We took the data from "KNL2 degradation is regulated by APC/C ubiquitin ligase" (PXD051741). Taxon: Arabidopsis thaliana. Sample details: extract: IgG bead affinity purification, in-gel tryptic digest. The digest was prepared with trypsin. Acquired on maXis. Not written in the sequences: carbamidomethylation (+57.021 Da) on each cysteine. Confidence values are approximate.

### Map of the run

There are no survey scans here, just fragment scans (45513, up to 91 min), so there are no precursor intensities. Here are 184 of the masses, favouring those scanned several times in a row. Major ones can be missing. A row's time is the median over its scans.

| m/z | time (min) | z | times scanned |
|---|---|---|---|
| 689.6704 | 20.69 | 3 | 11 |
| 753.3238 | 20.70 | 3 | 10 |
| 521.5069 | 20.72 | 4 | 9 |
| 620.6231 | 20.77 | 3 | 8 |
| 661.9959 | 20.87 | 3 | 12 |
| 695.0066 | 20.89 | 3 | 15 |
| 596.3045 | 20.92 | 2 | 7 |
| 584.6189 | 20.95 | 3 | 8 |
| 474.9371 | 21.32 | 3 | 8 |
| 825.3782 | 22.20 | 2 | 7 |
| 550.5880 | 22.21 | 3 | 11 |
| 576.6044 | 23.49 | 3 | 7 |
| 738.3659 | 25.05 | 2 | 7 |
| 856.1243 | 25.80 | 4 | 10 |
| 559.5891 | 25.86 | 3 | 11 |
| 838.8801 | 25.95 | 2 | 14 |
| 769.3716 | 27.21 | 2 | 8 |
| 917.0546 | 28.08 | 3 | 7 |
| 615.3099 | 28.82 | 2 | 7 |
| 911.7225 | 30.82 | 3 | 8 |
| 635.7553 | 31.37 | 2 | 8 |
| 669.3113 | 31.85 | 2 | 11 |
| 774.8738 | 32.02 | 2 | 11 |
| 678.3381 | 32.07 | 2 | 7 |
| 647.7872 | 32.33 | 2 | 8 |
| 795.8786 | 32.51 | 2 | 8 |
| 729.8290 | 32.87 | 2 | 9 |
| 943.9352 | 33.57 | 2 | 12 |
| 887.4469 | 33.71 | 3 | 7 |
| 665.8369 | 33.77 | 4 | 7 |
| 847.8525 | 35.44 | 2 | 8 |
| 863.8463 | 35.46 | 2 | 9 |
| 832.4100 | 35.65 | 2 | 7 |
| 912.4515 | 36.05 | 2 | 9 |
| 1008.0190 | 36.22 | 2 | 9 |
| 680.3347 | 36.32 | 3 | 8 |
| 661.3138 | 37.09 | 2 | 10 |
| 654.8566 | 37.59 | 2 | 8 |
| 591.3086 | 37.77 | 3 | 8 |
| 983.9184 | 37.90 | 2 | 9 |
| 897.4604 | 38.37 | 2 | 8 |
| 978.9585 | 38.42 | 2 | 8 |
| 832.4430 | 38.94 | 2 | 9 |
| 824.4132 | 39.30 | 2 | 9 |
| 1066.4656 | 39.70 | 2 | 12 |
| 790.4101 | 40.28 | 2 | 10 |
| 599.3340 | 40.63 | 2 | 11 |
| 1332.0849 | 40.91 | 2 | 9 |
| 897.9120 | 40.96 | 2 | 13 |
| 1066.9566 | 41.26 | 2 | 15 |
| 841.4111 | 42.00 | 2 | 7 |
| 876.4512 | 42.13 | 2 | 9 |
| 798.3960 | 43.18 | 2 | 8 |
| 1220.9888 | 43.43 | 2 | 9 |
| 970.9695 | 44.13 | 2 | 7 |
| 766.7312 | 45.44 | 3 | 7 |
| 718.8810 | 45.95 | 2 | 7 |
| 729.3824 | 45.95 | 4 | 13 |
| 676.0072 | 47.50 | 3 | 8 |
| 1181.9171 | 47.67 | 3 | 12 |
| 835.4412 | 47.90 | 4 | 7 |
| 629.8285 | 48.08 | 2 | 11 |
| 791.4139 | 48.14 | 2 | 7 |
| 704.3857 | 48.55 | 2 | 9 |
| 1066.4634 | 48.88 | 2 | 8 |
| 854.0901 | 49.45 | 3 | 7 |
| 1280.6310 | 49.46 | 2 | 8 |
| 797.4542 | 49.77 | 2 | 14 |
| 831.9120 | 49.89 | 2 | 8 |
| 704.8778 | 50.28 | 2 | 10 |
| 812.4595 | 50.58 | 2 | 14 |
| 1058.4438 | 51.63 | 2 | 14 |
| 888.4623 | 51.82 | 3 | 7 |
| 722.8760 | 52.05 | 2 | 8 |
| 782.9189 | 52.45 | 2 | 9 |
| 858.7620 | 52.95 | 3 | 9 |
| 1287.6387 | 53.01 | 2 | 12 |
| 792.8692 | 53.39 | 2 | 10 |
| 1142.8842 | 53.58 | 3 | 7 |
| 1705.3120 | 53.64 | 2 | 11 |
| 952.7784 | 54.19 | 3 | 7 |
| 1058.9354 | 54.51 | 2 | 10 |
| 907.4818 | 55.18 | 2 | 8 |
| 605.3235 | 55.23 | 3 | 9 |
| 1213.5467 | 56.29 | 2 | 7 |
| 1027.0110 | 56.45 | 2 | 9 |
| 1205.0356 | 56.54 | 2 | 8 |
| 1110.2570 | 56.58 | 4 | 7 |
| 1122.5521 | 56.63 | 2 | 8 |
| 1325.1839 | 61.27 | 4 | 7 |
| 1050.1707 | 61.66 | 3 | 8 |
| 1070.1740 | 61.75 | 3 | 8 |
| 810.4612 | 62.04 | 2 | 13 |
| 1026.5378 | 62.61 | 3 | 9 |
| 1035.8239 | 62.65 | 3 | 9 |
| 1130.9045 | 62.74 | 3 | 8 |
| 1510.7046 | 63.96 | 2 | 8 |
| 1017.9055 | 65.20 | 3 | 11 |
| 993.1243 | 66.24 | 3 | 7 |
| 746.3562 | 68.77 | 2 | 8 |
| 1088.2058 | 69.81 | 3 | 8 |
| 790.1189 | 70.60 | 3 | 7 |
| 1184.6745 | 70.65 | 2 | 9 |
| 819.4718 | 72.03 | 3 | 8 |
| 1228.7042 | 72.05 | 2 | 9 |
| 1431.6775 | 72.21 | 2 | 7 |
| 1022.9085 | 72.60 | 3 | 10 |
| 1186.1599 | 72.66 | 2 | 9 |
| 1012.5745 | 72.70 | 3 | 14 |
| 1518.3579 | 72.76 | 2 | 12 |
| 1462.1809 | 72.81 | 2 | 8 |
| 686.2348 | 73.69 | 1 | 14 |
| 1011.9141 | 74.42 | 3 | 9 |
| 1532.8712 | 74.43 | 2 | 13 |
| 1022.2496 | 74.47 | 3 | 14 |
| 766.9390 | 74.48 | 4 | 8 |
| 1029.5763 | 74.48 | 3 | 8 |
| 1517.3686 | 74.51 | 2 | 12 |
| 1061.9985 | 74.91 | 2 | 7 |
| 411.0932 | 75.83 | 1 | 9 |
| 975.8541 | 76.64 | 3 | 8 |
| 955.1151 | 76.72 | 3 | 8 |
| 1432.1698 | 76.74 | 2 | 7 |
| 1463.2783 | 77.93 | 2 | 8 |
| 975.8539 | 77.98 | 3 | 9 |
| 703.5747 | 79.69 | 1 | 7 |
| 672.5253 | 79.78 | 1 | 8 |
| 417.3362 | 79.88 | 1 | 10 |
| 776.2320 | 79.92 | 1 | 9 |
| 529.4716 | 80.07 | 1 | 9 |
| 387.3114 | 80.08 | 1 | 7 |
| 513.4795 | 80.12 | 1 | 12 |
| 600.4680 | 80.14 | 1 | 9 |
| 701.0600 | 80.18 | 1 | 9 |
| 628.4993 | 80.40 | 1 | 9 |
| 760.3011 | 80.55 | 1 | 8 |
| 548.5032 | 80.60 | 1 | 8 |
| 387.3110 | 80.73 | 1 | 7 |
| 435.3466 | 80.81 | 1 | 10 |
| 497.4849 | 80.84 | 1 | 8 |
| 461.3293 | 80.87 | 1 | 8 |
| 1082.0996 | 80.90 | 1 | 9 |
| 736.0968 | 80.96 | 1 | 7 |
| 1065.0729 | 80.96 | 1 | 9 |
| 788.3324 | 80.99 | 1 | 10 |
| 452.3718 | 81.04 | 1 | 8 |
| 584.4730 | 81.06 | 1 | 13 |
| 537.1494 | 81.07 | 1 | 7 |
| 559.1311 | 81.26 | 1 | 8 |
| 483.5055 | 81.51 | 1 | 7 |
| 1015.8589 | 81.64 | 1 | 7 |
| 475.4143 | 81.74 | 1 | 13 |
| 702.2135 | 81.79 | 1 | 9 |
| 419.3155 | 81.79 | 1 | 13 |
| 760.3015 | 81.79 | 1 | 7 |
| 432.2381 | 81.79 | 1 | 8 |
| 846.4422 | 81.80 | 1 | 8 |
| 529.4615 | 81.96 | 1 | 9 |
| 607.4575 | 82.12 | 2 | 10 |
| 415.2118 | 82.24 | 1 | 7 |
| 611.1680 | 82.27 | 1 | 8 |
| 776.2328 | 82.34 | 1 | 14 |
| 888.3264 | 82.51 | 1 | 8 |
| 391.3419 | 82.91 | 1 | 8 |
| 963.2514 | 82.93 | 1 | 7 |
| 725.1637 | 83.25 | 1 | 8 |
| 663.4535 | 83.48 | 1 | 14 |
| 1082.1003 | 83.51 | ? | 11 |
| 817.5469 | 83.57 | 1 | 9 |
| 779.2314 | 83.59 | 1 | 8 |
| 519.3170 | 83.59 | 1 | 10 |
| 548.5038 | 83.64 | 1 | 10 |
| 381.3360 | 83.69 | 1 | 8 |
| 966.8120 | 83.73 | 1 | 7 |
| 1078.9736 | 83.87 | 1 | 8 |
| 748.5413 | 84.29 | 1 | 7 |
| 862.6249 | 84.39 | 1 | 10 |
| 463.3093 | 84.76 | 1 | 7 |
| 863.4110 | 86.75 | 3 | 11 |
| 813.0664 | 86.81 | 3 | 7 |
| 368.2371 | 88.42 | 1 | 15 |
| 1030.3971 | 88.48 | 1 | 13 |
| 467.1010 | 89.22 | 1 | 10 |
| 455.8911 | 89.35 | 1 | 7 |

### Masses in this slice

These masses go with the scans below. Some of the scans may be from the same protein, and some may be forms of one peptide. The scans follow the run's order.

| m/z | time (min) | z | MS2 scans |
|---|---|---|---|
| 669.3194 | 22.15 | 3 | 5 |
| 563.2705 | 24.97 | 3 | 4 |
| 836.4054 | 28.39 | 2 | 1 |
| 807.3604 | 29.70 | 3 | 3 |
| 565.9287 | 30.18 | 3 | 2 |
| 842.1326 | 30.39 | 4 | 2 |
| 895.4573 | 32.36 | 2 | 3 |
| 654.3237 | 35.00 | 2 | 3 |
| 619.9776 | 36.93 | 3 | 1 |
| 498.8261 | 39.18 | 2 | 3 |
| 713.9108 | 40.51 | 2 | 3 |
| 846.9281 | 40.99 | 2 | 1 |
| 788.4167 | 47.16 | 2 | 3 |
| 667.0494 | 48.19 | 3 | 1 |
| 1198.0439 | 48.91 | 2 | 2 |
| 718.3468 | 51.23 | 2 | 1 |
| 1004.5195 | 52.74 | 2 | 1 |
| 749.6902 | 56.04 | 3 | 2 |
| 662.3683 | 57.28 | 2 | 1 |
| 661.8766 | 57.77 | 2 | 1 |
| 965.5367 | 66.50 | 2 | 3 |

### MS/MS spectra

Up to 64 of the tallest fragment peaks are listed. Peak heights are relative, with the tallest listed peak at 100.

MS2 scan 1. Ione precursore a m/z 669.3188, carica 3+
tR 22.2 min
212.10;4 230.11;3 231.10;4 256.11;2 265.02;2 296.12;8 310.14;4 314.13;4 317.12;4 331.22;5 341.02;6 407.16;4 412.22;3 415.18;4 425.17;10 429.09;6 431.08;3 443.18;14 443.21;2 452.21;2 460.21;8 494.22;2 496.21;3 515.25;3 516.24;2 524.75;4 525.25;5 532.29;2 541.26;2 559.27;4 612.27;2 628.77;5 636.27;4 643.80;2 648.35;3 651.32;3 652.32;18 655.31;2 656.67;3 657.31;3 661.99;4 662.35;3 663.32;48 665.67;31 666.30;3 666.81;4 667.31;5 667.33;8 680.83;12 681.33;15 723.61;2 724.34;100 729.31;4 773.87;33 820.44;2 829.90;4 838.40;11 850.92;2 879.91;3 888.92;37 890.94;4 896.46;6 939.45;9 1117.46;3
Top hit: QTTEVSGPSAPTSSETDRR
Confidence in the match: 99%
Fragment assignments: b2-18 (212.10), b2 (230.11), internal TE (231.10), b3-17 (314.13), y2 (331.22), b4-17 (443.18), b4 (460.21), y9-17(2+) (516.24), y9(2+) (524.75), y9(2+)+i (525.25), b5-18 (541.26), b5 (559.27), y12-17(2+) (643.80), y12(2+) (652.32), prec-18(3+) (663.32), y13(2+) (680.83), y13(2+)+i (681.33), y14(2+) (724.34), y15(2+) (773.87), y16-17(2+) (829.90), y16(2+) (838.40), y17-18(2+) (879.91), y17(2+) (888.92), y18(2+) (939.45)

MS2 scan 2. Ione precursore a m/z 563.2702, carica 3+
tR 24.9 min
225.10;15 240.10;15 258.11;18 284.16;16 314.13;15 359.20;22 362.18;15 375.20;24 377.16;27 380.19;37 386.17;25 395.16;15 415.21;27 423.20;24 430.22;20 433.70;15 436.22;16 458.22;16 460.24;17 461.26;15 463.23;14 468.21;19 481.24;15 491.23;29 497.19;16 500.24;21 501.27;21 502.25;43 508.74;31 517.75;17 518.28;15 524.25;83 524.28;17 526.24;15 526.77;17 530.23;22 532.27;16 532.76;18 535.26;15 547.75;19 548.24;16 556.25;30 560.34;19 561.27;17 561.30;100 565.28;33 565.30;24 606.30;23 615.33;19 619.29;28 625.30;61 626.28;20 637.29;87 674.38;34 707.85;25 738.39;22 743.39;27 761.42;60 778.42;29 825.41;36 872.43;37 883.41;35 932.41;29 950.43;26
Top hit: EIHEQPESLTTTM[Oxidation]R
Confidence in the match: 99%
Fragment assignments: internal PES (314.13), y3-64 (359.20), b3-18 (362.18), b3 (380.19), y3 (423.20), b4-18 (491.23), y9-17(2+) (517.75), y4 (524.25), y5-64 (561.30), b5-18 (619.29), y5 (625.30), b5 (637.29), y6 (738.39), y7-64 (761.42), y7 (825.41), b8-18 (932.41), b8 (950.43)

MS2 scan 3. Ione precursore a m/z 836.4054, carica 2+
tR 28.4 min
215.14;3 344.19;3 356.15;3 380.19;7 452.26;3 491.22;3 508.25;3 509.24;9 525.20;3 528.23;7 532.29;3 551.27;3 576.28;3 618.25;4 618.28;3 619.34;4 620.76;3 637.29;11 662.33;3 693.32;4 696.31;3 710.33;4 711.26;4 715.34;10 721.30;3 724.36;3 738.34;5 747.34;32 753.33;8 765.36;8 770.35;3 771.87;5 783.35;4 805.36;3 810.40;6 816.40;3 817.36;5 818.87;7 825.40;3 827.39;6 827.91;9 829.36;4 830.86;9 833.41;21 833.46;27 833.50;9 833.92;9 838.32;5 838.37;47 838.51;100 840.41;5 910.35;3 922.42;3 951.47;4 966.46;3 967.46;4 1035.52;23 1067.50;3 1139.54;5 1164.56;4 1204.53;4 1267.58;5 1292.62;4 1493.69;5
Relative to scan 2, this peptide measures about 15.99 Da lighter. Recurring here: that scan's b3 and b5. Moved by the same mass: scan 2's y4 to 508.25.
Top hit: EIHEQPESLTTTMR
Confidence in the match: 90%
Fragment assignments: a2 (215.14), b3 (380.19), b4-18 (491.22), y4 (508.25), b4 (509.24), b5 (637.29), y12(2+) (715.34), y13(2+) (771.87), prec-18(2+) (827.39), prec-17(2+) (827.91), y9 (1035.52), b10 (1164.56), y11 (1292.62)

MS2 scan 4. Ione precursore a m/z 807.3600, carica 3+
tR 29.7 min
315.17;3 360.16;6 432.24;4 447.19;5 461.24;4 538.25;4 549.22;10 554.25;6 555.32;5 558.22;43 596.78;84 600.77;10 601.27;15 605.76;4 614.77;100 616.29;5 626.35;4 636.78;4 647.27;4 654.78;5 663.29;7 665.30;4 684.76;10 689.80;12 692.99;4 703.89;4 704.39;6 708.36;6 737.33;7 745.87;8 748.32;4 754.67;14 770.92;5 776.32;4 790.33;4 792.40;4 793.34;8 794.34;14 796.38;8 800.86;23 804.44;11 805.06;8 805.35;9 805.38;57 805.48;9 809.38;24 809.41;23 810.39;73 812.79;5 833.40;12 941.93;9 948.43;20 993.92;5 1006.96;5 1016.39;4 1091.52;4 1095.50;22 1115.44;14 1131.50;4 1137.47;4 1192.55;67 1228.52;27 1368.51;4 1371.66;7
Top hit: SASYEHTSHDLPFDSENAGVEK
Confidence in the match: 90%
Fragment assignments: internal PFD (360.16), y4 (432.24), internal PFDS (447.19), b10-18(2+) (549.22), b10(2+) (558.22), y11(2+) (596.78), b11-18(2+) (605.76), b11(2+) (614.77), b12(2+) (663.29), a7 (748.32), y20(3+) (754.67), b7 (776.32), b14(2+) (794.34), y8 (833.40), y17(2+) (941.93), y9 (948.43), y10 (1095.50), b10 (1115.44), y20(2+) (1131.50), y11 (1192.55), b11 (1228.52)

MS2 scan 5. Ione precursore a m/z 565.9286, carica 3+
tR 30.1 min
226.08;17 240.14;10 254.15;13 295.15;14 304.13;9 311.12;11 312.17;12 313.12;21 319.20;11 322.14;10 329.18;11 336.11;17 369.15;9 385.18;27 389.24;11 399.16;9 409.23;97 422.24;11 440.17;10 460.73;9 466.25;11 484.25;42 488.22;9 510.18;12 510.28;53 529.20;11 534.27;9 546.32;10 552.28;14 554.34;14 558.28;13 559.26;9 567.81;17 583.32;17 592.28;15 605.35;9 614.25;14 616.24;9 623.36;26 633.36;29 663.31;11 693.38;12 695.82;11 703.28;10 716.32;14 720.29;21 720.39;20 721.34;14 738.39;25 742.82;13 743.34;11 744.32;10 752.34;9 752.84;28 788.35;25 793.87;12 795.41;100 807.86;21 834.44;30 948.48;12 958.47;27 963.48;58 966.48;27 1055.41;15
Top hit: QNSSFSSYGDLTPHR
Confidence in the match: 99%
Fragment assignments: b2-17 (226.08), y2-17 (295.15), b3-17 (313.12), internal SSF (322.14), b4-18 (399.16), y3 (409.23), y4 (510.28), y5-18 (605.35), y5 (623.36), b7-18 (720.29), y6 (738.39), y7 (795.41), y8 (958.47), b10-18 (1055.41)

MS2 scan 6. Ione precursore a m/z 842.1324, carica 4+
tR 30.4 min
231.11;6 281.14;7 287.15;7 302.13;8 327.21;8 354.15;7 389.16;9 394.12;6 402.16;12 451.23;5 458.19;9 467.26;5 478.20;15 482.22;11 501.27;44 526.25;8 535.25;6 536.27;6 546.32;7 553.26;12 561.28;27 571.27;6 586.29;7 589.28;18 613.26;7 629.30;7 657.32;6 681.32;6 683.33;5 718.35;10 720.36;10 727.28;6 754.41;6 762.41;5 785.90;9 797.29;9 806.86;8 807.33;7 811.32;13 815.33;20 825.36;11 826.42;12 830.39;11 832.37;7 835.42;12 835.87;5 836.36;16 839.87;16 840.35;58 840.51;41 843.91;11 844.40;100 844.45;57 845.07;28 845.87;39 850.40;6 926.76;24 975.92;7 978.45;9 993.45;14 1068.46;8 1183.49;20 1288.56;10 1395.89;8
Top hit: AETSSLFNSEQNNQQPQTHSSMEKPQFDR
Confidence in the match: 90%
Fragment assignments: b3 (302.13), b4 (389.16), y7-18(2+) (451.23), b5-18 (458.19), a6 (561.28), b6-18 (571.27), b6 (589.28), y11(2+) (681.32), b7-18 (718.35), b8-18 (832.37), y14-17(2+) (835.87), y14(2+) (844.40), b8 (850.40), b23(2+) (1288.56)

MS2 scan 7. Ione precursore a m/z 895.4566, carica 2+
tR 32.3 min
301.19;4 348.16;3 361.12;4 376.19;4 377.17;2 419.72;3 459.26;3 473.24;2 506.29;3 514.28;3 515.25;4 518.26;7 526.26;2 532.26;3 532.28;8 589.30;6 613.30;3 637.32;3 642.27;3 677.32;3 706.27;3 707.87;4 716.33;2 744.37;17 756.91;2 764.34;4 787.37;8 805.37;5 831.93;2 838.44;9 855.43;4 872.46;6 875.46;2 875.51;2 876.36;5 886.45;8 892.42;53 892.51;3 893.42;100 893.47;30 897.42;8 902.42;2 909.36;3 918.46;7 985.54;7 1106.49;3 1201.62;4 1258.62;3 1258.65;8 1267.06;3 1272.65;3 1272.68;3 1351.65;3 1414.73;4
Top hit: EFVAAASELKPDSGVNR
Confidence in the match: 90%
Fragment assignments: b3 (376.19), y5-18 (514.28), y5-17 (515.25), b5 (518.26), y5 (532.28), b6 (589.30), y14(2+) (707.87), y7 (744.37), b8-18 (787.37), b8 (805.37), y8-17 (855.43), y8 (872.46), prec-18(2+) (886.45), b9 (918.46), y9 (985.54), y11 (1201.62), b12 (1258.62), y12 (1272.65), y14 (1414.73)

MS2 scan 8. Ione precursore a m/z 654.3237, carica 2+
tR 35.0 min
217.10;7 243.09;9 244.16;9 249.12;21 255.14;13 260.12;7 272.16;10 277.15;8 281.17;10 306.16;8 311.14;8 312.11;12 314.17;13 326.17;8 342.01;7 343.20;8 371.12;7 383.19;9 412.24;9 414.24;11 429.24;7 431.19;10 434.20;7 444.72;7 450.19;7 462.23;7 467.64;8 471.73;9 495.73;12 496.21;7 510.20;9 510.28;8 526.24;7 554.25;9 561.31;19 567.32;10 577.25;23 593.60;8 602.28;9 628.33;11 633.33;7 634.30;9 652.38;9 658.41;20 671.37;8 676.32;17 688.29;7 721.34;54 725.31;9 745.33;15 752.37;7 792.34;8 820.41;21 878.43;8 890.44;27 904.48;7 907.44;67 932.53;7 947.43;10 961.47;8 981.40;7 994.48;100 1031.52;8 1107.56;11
Top hit: EAISSVCFAAPR
Confidence in the match: 99%
Fragment assignments: y2-17 (255.14), b3 (314.17), y3 (343.20), b4-18 (383.19), y4 (414.24), y5 (561.31), y6 (721.34), y7 (820.41), y8 (907.44), b9-18 (947.43), y9 (994.48), y10 (1107.56)

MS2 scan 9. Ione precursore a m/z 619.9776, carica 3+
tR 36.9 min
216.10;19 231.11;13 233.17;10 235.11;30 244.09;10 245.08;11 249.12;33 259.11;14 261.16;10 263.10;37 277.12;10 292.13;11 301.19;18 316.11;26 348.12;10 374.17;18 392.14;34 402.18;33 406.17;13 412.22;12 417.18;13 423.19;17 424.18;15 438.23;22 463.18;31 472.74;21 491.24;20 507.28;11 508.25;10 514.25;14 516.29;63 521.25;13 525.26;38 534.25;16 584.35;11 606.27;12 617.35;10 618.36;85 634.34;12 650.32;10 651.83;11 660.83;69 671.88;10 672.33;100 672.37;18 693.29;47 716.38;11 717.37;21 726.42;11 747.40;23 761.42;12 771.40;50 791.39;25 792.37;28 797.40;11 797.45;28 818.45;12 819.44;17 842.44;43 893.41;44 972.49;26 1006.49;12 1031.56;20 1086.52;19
Top hit: EFFLSSDPHALVEHTK isolated at M+1
Confidence in the match: 90%
Fragment assignments: a2 (249.12), b2-18 (259.11), b2 (277.12), b3-18 (406.17), b3 (424.18), y9-18(2+) (507.28), y9(2+) (516.29), y12-18(2+) (651.83), y12(2+) (660.83), b12(2+) (672.33), y13(2+) (717.37), y6 (726.42), y7 (797.45), y9 (1031.56)

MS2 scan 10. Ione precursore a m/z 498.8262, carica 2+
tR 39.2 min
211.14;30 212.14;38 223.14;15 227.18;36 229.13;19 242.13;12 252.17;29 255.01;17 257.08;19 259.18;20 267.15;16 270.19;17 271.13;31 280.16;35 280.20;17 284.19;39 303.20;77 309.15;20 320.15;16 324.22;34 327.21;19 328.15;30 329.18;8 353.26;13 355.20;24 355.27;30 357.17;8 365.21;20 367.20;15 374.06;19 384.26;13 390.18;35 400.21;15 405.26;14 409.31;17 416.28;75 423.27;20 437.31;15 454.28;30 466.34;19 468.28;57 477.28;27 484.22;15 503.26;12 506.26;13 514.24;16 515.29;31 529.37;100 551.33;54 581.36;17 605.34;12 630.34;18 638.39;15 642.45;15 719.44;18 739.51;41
Top hit: LGSPLLLGVK
Confidence in the match: 99%
Fragment assignments: internal LLG (284.19), y3 (303.20), b4 (355.20), y8-17(2+) (405.26), y4 (416.28), internal PLLL (437.31), b5 (468.28), y5 (529.37), b6 (581.36), y6 (642.45), y7 (739.51)

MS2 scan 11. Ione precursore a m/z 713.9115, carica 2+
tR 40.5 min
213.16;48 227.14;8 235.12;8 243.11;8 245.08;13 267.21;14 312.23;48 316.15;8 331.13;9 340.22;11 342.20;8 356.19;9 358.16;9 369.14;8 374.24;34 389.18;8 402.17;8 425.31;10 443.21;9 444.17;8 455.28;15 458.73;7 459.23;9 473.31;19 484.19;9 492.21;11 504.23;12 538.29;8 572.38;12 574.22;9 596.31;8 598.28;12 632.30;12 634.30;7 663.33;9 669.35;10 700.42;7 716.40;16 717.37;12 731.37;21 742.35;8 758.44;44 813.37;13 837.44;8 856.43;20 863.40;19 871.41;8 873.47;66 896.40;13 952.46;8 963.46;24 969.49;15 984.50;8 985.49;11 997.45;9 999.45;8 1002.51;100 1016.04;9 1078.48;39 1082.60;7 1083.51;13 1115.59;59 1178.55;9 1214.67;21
Top hit: VLVIEDGEVVNLK
Confidence in the match: 99%
Fragment assignments: b2 (213.16), internal ED (245.08), b3 (312.23), y6-18(2+) (342.20), internal IED (358.16), y3 (374.24), b4 (425.31), internal LVIE (455.28), y4 (473.31), y5 (572.38), y7 (758.44), b8-18 (837.44), y8 (873.47), y9-18 (984.50), y9-17 (985.49), y9 (1002.51), y10 (1115.59), y11 (1214.67)

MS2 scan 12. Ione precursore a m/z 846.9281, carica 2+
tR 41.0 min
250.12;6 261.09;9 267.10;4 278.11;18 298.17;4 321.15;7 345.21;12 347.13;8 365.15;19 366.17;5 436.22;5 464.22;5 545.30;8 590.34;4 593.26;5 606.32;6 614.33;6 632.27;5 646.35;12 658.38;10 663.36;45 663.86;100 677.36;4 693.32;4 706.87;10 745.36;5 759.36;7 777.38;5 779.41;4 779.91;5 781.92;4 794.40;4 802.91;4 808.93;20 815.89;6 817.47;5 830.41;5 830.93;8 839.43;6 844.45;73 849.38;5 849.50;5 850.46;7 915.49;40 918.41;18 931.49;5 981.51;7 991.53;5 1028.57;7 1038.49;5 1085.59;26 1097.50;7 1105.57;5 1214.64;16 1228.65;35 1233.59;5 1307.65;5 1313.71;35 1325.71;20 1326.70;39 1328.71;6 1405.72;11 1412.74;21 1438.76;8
Top hit: NYSPPSIDAVGPFPTK isolated at M+3
Confidence in the match: 65%
Could also be: something else, probability 35%
Fragment assignments: b2-17 (261.09), b2 (278.11), y3 (345.21), b3-18 (347.13), b3 (365.15), y12-17(2+) (606.32), y6 (646.35), y13(2+) (663.36), y13(2+)+i (663.86), y14(2+) (706.87), b7 (759.36), y9 (931.49), y12 (1228.65), y13 (1325.71), y14 (1412.74)

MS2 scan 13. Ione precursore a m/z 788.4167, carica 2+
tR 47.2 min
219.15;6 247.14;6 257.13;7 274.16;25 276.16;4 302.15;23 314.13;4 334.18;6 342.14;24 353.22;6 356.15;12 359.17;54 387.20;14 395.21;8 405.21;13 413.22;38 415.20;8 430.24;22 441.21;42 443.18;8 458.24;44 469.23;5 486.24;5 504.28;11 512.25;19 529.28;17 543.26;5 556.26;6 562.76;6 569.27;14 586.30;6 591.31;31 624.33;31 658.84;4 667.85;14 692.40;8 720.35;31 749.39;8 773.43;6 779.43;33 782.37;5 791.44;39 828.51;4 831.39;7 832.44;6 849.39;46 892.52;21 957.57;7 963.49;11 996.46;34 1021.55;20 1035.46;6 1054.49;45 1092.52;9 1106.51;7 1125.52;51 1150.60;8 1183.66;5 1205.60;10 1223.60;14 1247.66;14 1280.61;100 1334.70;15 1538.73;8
Top hit: ALSVLEMEVEQISK
Confidence in the match: 90%
Fragment assignments: b4-18 (353.22), y7 (832.44), y8 (963.49), y9 (1092.52), y10 (1205.60)

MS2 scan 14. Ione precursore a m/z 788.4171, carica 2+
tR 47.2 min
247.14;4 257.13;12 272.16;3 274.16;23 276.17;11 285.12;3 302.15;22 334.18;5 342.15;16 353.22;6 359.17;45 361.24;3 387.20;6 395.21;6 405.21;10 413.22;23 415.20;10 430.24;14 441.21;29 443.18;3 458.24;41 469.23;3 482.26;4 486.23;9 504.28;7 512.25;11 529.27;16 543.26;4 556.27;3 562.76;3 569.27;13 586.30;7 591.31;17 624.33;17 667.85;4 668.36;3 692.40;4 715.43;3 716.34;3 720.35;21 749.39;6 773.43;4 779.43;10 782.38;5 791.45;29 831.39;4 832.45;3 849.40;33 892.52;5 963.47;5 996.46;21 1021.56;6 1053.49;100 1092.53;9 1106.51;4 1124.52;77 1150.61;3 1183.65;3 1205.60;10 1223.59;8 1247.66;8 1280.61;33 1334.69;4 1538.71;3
The same precursor as scan 13 and at about the same time. Shared peaks include scan 13's y7, y8, y9 and y10.
Top hit: ALSVLEMEVEQISK
Confidence in the match: 90%
Fragment assignments: b3 (272.16), b4-18 (353.22), y7 (832.45), y8 (963.47), y9 (1092.53), y10 (1205.60)

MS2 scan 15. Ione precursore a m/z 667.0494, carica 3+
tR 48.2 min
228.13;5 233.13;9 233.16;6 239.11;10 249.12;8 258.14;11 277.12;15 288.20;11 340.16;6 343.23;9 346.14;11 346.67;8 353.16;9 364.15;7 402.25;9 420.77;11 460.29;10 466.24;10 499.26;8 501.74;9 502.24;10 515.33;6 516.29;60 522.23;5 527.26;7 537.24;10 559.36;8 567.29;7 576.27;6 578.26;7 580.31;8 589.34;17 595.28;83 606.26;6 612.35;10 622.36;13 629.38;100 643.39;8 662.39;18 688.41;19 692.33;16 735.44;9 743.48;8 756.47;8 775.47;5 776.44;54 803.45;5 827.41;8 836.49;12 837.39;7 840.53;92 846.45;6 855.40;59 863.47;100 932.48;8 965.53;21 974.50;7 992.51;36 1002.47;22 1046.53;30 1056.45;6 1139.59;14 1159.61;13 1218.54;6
Top hit: HGPLALVDENLPIAVIATR
Confidence in the match: 99%
Fragment assignments: y8(2+) (420.77), y4 (460.29), y5 (559.36), b11(2+) (580.31), b6 (589.34), b7 (688.41), y7 (743.48), b8 (803.45), y8 (840.53), b9 (932.48), b10 (1046.53), b11 (1159.61)

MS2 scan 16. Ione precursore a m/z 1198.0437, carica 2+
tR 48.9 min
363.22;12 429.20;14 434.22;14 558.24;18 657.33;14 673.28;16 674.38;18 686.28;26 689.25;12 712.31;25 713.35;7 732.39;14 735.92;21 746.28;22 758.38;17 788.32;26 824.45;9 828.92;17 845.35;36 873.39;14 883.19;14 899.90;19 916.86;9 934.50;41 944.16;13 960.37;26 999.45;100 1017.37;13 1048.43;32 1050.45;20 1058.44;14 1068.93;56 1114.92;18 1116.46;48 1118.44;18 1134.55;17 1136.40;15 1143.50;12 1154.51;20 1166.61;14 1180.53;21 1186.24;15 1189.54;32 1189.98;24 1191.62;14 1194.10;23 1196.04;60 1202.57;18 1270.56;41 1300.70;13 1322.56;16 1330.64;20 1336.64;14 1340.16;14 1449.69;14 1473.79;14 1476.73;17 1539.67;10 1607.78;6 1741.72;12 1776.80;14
Top hit: LPSMEDDPYYSYPNLFTSQK
Confidence in the match: 60%
Could also be: something else, probability 40%
Fragment assignments: b6 (673.28), b7 (788.32), y8 (934.50), b9 (1048.43), prec-17(2+) (1189.54), y11-17 (1330.64), y13 (1607.78)

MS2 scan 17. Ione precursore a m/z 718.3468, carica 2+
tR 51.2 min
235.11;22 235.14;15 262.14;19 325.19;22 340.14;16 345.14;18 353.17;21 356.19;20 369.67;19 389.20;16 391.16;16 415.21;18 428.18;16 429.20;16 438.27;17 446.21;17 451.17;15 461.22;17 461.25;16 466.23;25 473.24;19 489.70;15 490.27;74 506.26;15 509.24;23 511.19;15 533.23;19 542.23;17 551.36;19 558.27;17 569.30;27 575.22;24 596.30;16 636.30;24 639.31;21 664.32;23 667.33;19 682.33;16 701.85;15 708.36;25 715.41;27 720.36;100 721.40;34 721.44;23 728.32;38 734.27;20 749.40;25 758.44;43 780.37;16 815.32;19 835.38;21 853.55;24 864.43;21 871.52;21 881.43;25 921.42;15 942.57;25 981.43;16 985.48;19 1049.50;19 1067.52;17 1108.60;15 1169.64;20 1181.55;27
Top hit: unassigned

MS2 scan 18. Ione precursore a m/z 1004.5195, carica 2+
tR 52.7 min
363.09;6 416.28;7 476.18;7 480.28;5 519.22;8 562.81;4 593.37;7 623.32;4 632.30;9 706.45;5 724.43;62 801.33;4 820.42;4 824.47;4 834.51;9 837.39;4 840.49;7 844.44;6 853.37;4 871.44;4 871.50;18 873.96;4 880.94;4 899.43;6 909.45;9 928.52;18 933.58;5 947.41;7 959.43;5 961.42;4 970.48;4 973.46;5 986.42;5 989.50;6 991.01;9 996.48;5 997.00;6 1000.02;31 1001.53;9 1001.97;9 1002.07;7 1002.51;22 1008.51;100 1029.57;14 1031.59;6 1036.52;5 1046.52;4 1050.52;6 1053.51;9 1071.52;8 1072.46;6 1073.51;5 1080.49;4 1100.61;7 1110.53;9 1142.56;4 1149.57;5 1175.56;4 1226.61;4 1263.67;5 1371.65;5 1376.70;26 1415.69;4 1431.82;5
Top hit: CSDLTELQQVQILFVSK
Confidence in the match: 90%
Fragment assignments: b3 (363.09), b4 (476.18), y4 (480.28), y5 (593.37), y6 (706.45), b7-18 (801.33), y7 (834.51), y8 (933.58), b8 (947.41), b12 (1415.69), y12 (1431.82)
Apparently also in the isolation window: DFAGQINLNTSNMWGIVK, 2+, precursor 1004.50. Ions: y4 (416.28), b5 (519.22), b6 (632.30), y10 (1149.57), y12 (1376.70)

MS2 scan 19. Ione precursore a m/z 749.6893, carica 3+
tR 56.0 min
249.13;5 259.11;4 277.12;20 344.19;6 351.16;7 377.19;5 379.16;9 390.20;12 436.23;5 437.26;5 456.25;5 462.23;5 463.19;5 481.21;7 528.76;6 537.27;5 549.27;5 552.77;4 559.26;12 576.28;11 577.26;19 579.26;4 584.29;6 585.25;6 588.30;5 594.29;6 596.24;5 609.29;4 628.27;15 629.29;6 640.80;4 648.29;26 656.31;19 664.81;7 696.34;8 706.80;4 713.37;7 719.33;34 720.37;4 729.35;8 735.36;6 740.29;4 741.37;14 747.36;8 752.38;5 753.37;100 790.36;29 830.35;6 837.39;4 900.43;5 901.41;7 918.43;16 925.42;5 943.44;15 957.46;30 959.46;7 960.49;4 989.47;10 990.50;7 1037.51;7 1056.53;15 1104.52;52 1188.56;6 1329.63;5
Top hit: ISDGDLQDVLMAAQAAADSAER
Confidence in the match: 90%
Fragment assignments: y4 (462.23), y5 (577.26), y6 (648.29), y7 (719.33), b7 (729.35), y8 (790.36), y9-18 (900.43), y9-17 (901.41), y9 (918.43), b9-18 (925.42), b9 (943.44), y19-18(2+) (957.46), y10 (989.47), b10 (1056.53), b13 (1329.63)

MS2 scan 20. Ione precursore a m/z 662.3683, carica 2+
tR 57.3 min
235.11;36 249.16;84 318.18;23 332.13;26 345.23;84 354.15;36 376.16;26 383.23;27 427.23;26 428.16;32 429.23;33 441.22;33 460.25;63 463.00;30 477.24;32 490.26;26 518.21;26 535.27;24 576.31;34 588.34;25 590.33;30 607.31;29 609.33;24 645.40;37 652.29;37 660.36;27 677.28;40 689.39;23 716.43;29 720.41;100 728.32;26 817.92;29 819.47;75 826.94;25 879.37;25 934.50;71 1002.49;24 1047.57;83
Top hit: YILDVLFN[Deamidated]GLR
Confidence in the match: 99%
Fragment assignments: a2 (249.16), y3 (345.23), y4 (460.25), y5 (607.31), y6 (720.41), y7 (819.47), y8 (934.50), y9 (1047.57)

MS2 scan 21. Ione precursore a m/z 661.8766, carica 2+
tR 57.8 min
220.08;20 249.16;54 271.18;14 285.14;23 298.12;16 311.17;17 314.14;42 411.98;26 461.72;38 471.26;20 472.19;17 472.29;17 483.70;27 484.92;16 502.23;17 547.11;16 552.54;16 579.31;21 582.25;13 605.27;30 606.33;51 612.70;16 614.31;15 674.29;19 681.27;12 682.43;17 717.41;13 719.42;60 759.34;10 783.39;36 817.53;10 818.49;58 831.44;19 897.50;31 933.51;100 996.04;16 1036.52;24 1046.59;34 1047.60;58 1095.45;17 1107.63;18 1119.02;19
Compared with scan 20, the neutral mass is about 0.98 Da lighter. Moved by the same mass: that scan's y5 to 606.33, y6 to 719.42, y7 to 818.49, y8 to 933.51, y9 to 1046.59.
Top hit: YILDVLFNGLR
Confidence in the match: 99%
Fragment assignments: a2 (249.16), y2-17 (271.18), y5 (606.33), b6 (717.41), y6 (719.42), y7 (818.49), y8 (933.51), y9 (1046.59)

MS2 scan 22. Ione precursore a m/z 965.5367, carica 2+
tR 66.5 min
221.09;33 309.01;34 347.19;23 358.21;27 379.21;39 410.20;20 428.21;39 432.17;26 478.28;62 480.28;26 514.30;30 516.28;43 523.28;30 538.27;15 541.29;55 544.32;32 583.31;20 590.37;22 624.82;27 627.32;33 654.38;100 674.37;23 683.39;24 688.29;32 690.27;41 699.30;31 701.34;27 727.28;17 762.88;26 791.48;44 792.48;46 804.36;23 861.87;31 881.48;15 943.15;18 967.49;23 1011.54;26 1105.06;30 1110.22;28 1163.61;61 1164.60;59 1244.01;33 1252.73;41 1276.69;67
Top hit: DLAQLLIDEQSLLVFGR
Confidence in the match: 99%
Fragment assignments: y3 (379.21), b4-18 (410.20), b4 (428.21), y4 (478.28), y9-17(2+) (516.28), b5-18 (523.28), b5 (541.29), b6 (654.38), y7 (791.48), b9 (1011.54), y10 (1163.61), y11 (1276.69)

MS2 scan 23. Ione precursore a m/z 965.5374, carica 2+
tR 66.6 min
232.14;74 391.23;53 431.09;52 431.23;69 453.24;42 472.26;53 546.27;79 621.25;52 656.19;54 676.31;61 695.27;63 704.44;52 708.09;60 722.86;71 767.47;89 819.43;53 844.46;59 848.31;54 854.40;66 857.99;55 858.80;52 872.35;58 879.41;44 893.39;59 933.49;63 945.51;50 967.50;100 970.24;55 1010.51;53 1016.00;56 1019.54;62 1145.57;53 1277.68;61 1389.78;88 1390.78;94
Top hit: DLAQLLIDEQSLLVFGR
Confidence in the match: 90%
Fragment assignments: y2 (232.14), y6 (704.44), b7 (767.47), y12 (1389.78), y12+i (1390.78)

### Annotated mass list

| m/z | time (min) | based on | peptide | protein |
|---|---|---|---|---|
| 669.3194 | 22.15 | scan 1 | QTTEVSGPSAPTSSETDRR | TIF3A1 |
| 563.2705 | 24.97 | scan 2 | EIHEQPESLTTTM[Oxidation]R | GFAT1 |
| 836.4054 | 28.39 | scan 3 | EIHEQPESLTTTMR | GFAT1 |
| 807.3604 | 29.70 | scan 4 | SASYEHTSHDLPFDSENAGVEK | Regulator of Vps4 activity in the MVB pathway protein (A0A654EF48) |
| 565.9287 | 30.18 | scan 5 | QNSSFSSYGDLTPHR | Regulator of Vps4 activity in the MVB pathway protein (A0A654EF48) |
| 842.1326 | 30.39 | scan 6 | AETSSLFNSEQNNQQPQTHSSMEKPQFDR | Regulator of Vps4 activity in the MVB pathway protein (A0A654EF48) |
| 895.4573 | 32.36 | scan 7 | EFVAAASELKPDSGVNR | Regulator of Vps4 activity in the MVB pathway protein (A0A654EF48) |
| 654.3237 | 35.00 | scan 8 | EAISSVCFAAPR | Regulator of Vps4 activity in the MVB pathway protein (A0A654EF48) |
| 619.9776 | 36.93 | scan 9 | EFFLSSDPHALVEHTK isolated at M+1 | GFAT1 |
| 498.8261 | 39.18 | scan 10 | LGSPLLLGVK | GFAT1 |
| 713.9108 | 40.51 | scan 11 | VLVIEDGEVVNLK | GFAT1 |
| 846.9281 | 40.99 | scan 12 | NYSPPSIDAVGPFPTK isolated at M+3 (uncertain) | Regulator of Vps4 activity in the MVB pathway protein (A0A654EF48), if the peptide is right |
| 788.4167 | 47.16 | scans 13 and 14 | ALSVLEMEVEQISK | GFAT1 |
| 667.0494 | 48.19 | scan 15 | HGPLALVDENLPIAVIATR | GFAT1 |
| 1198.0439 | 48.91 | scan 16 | LPSMEDDPYYSYPNLFTSQK (uncertain) | Regulator of Vps4 activity in the MVB pathway protein (A0A654EF48), if the peptide is right |
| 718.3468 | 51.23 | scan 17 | unlabelled | - |
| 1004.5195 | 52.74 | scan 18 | CSDLTELQQVQILFVSK | Regulator of Vps4 activity in the MVB pathway protein (A0A654EF48) |
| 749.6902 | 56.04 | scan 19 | ISDGDLQDVLMAAQAAADSAER | Regulator of Vps4 activity in the MVB pathway protein (A0A654EF48) |
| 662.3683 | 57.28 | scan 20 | YILDVLFN[Deamidated]GLR | GFAT1 |
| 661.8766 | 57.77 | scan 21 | YILDVLFNGLR | GFAT1 |
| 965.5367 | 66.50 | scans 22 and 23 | DLAQLLIDEQSLLVFGR | GFAT1 |

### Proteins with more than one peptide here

- Scans 2, 3, 9, 10, 11, 13, 14, 15, 20, 21, 22 and 23: 8 peptides of Glutamine--fructose-6-phosphate aminotransferase [isomerizing] 1 (GFAT1, Q9LIP9). These scans cover residues 18-28, 203-212, 238-253, 255-267, 295-308, 318-331, 523-539 and 571-589 of its 677 residues.
- Scans 4, 5, 6, 7, 8, 18 and 19: 7 peptides of Regulator of Vps4 activity in the MVB pathway protein (AN1_LOCUS3453, A0A654EF48). These scans cover residues 104-132, 136-152, 270-291, 352-373 and 438-481 of its 619 residues. Scans 12 and 16 may belong here too.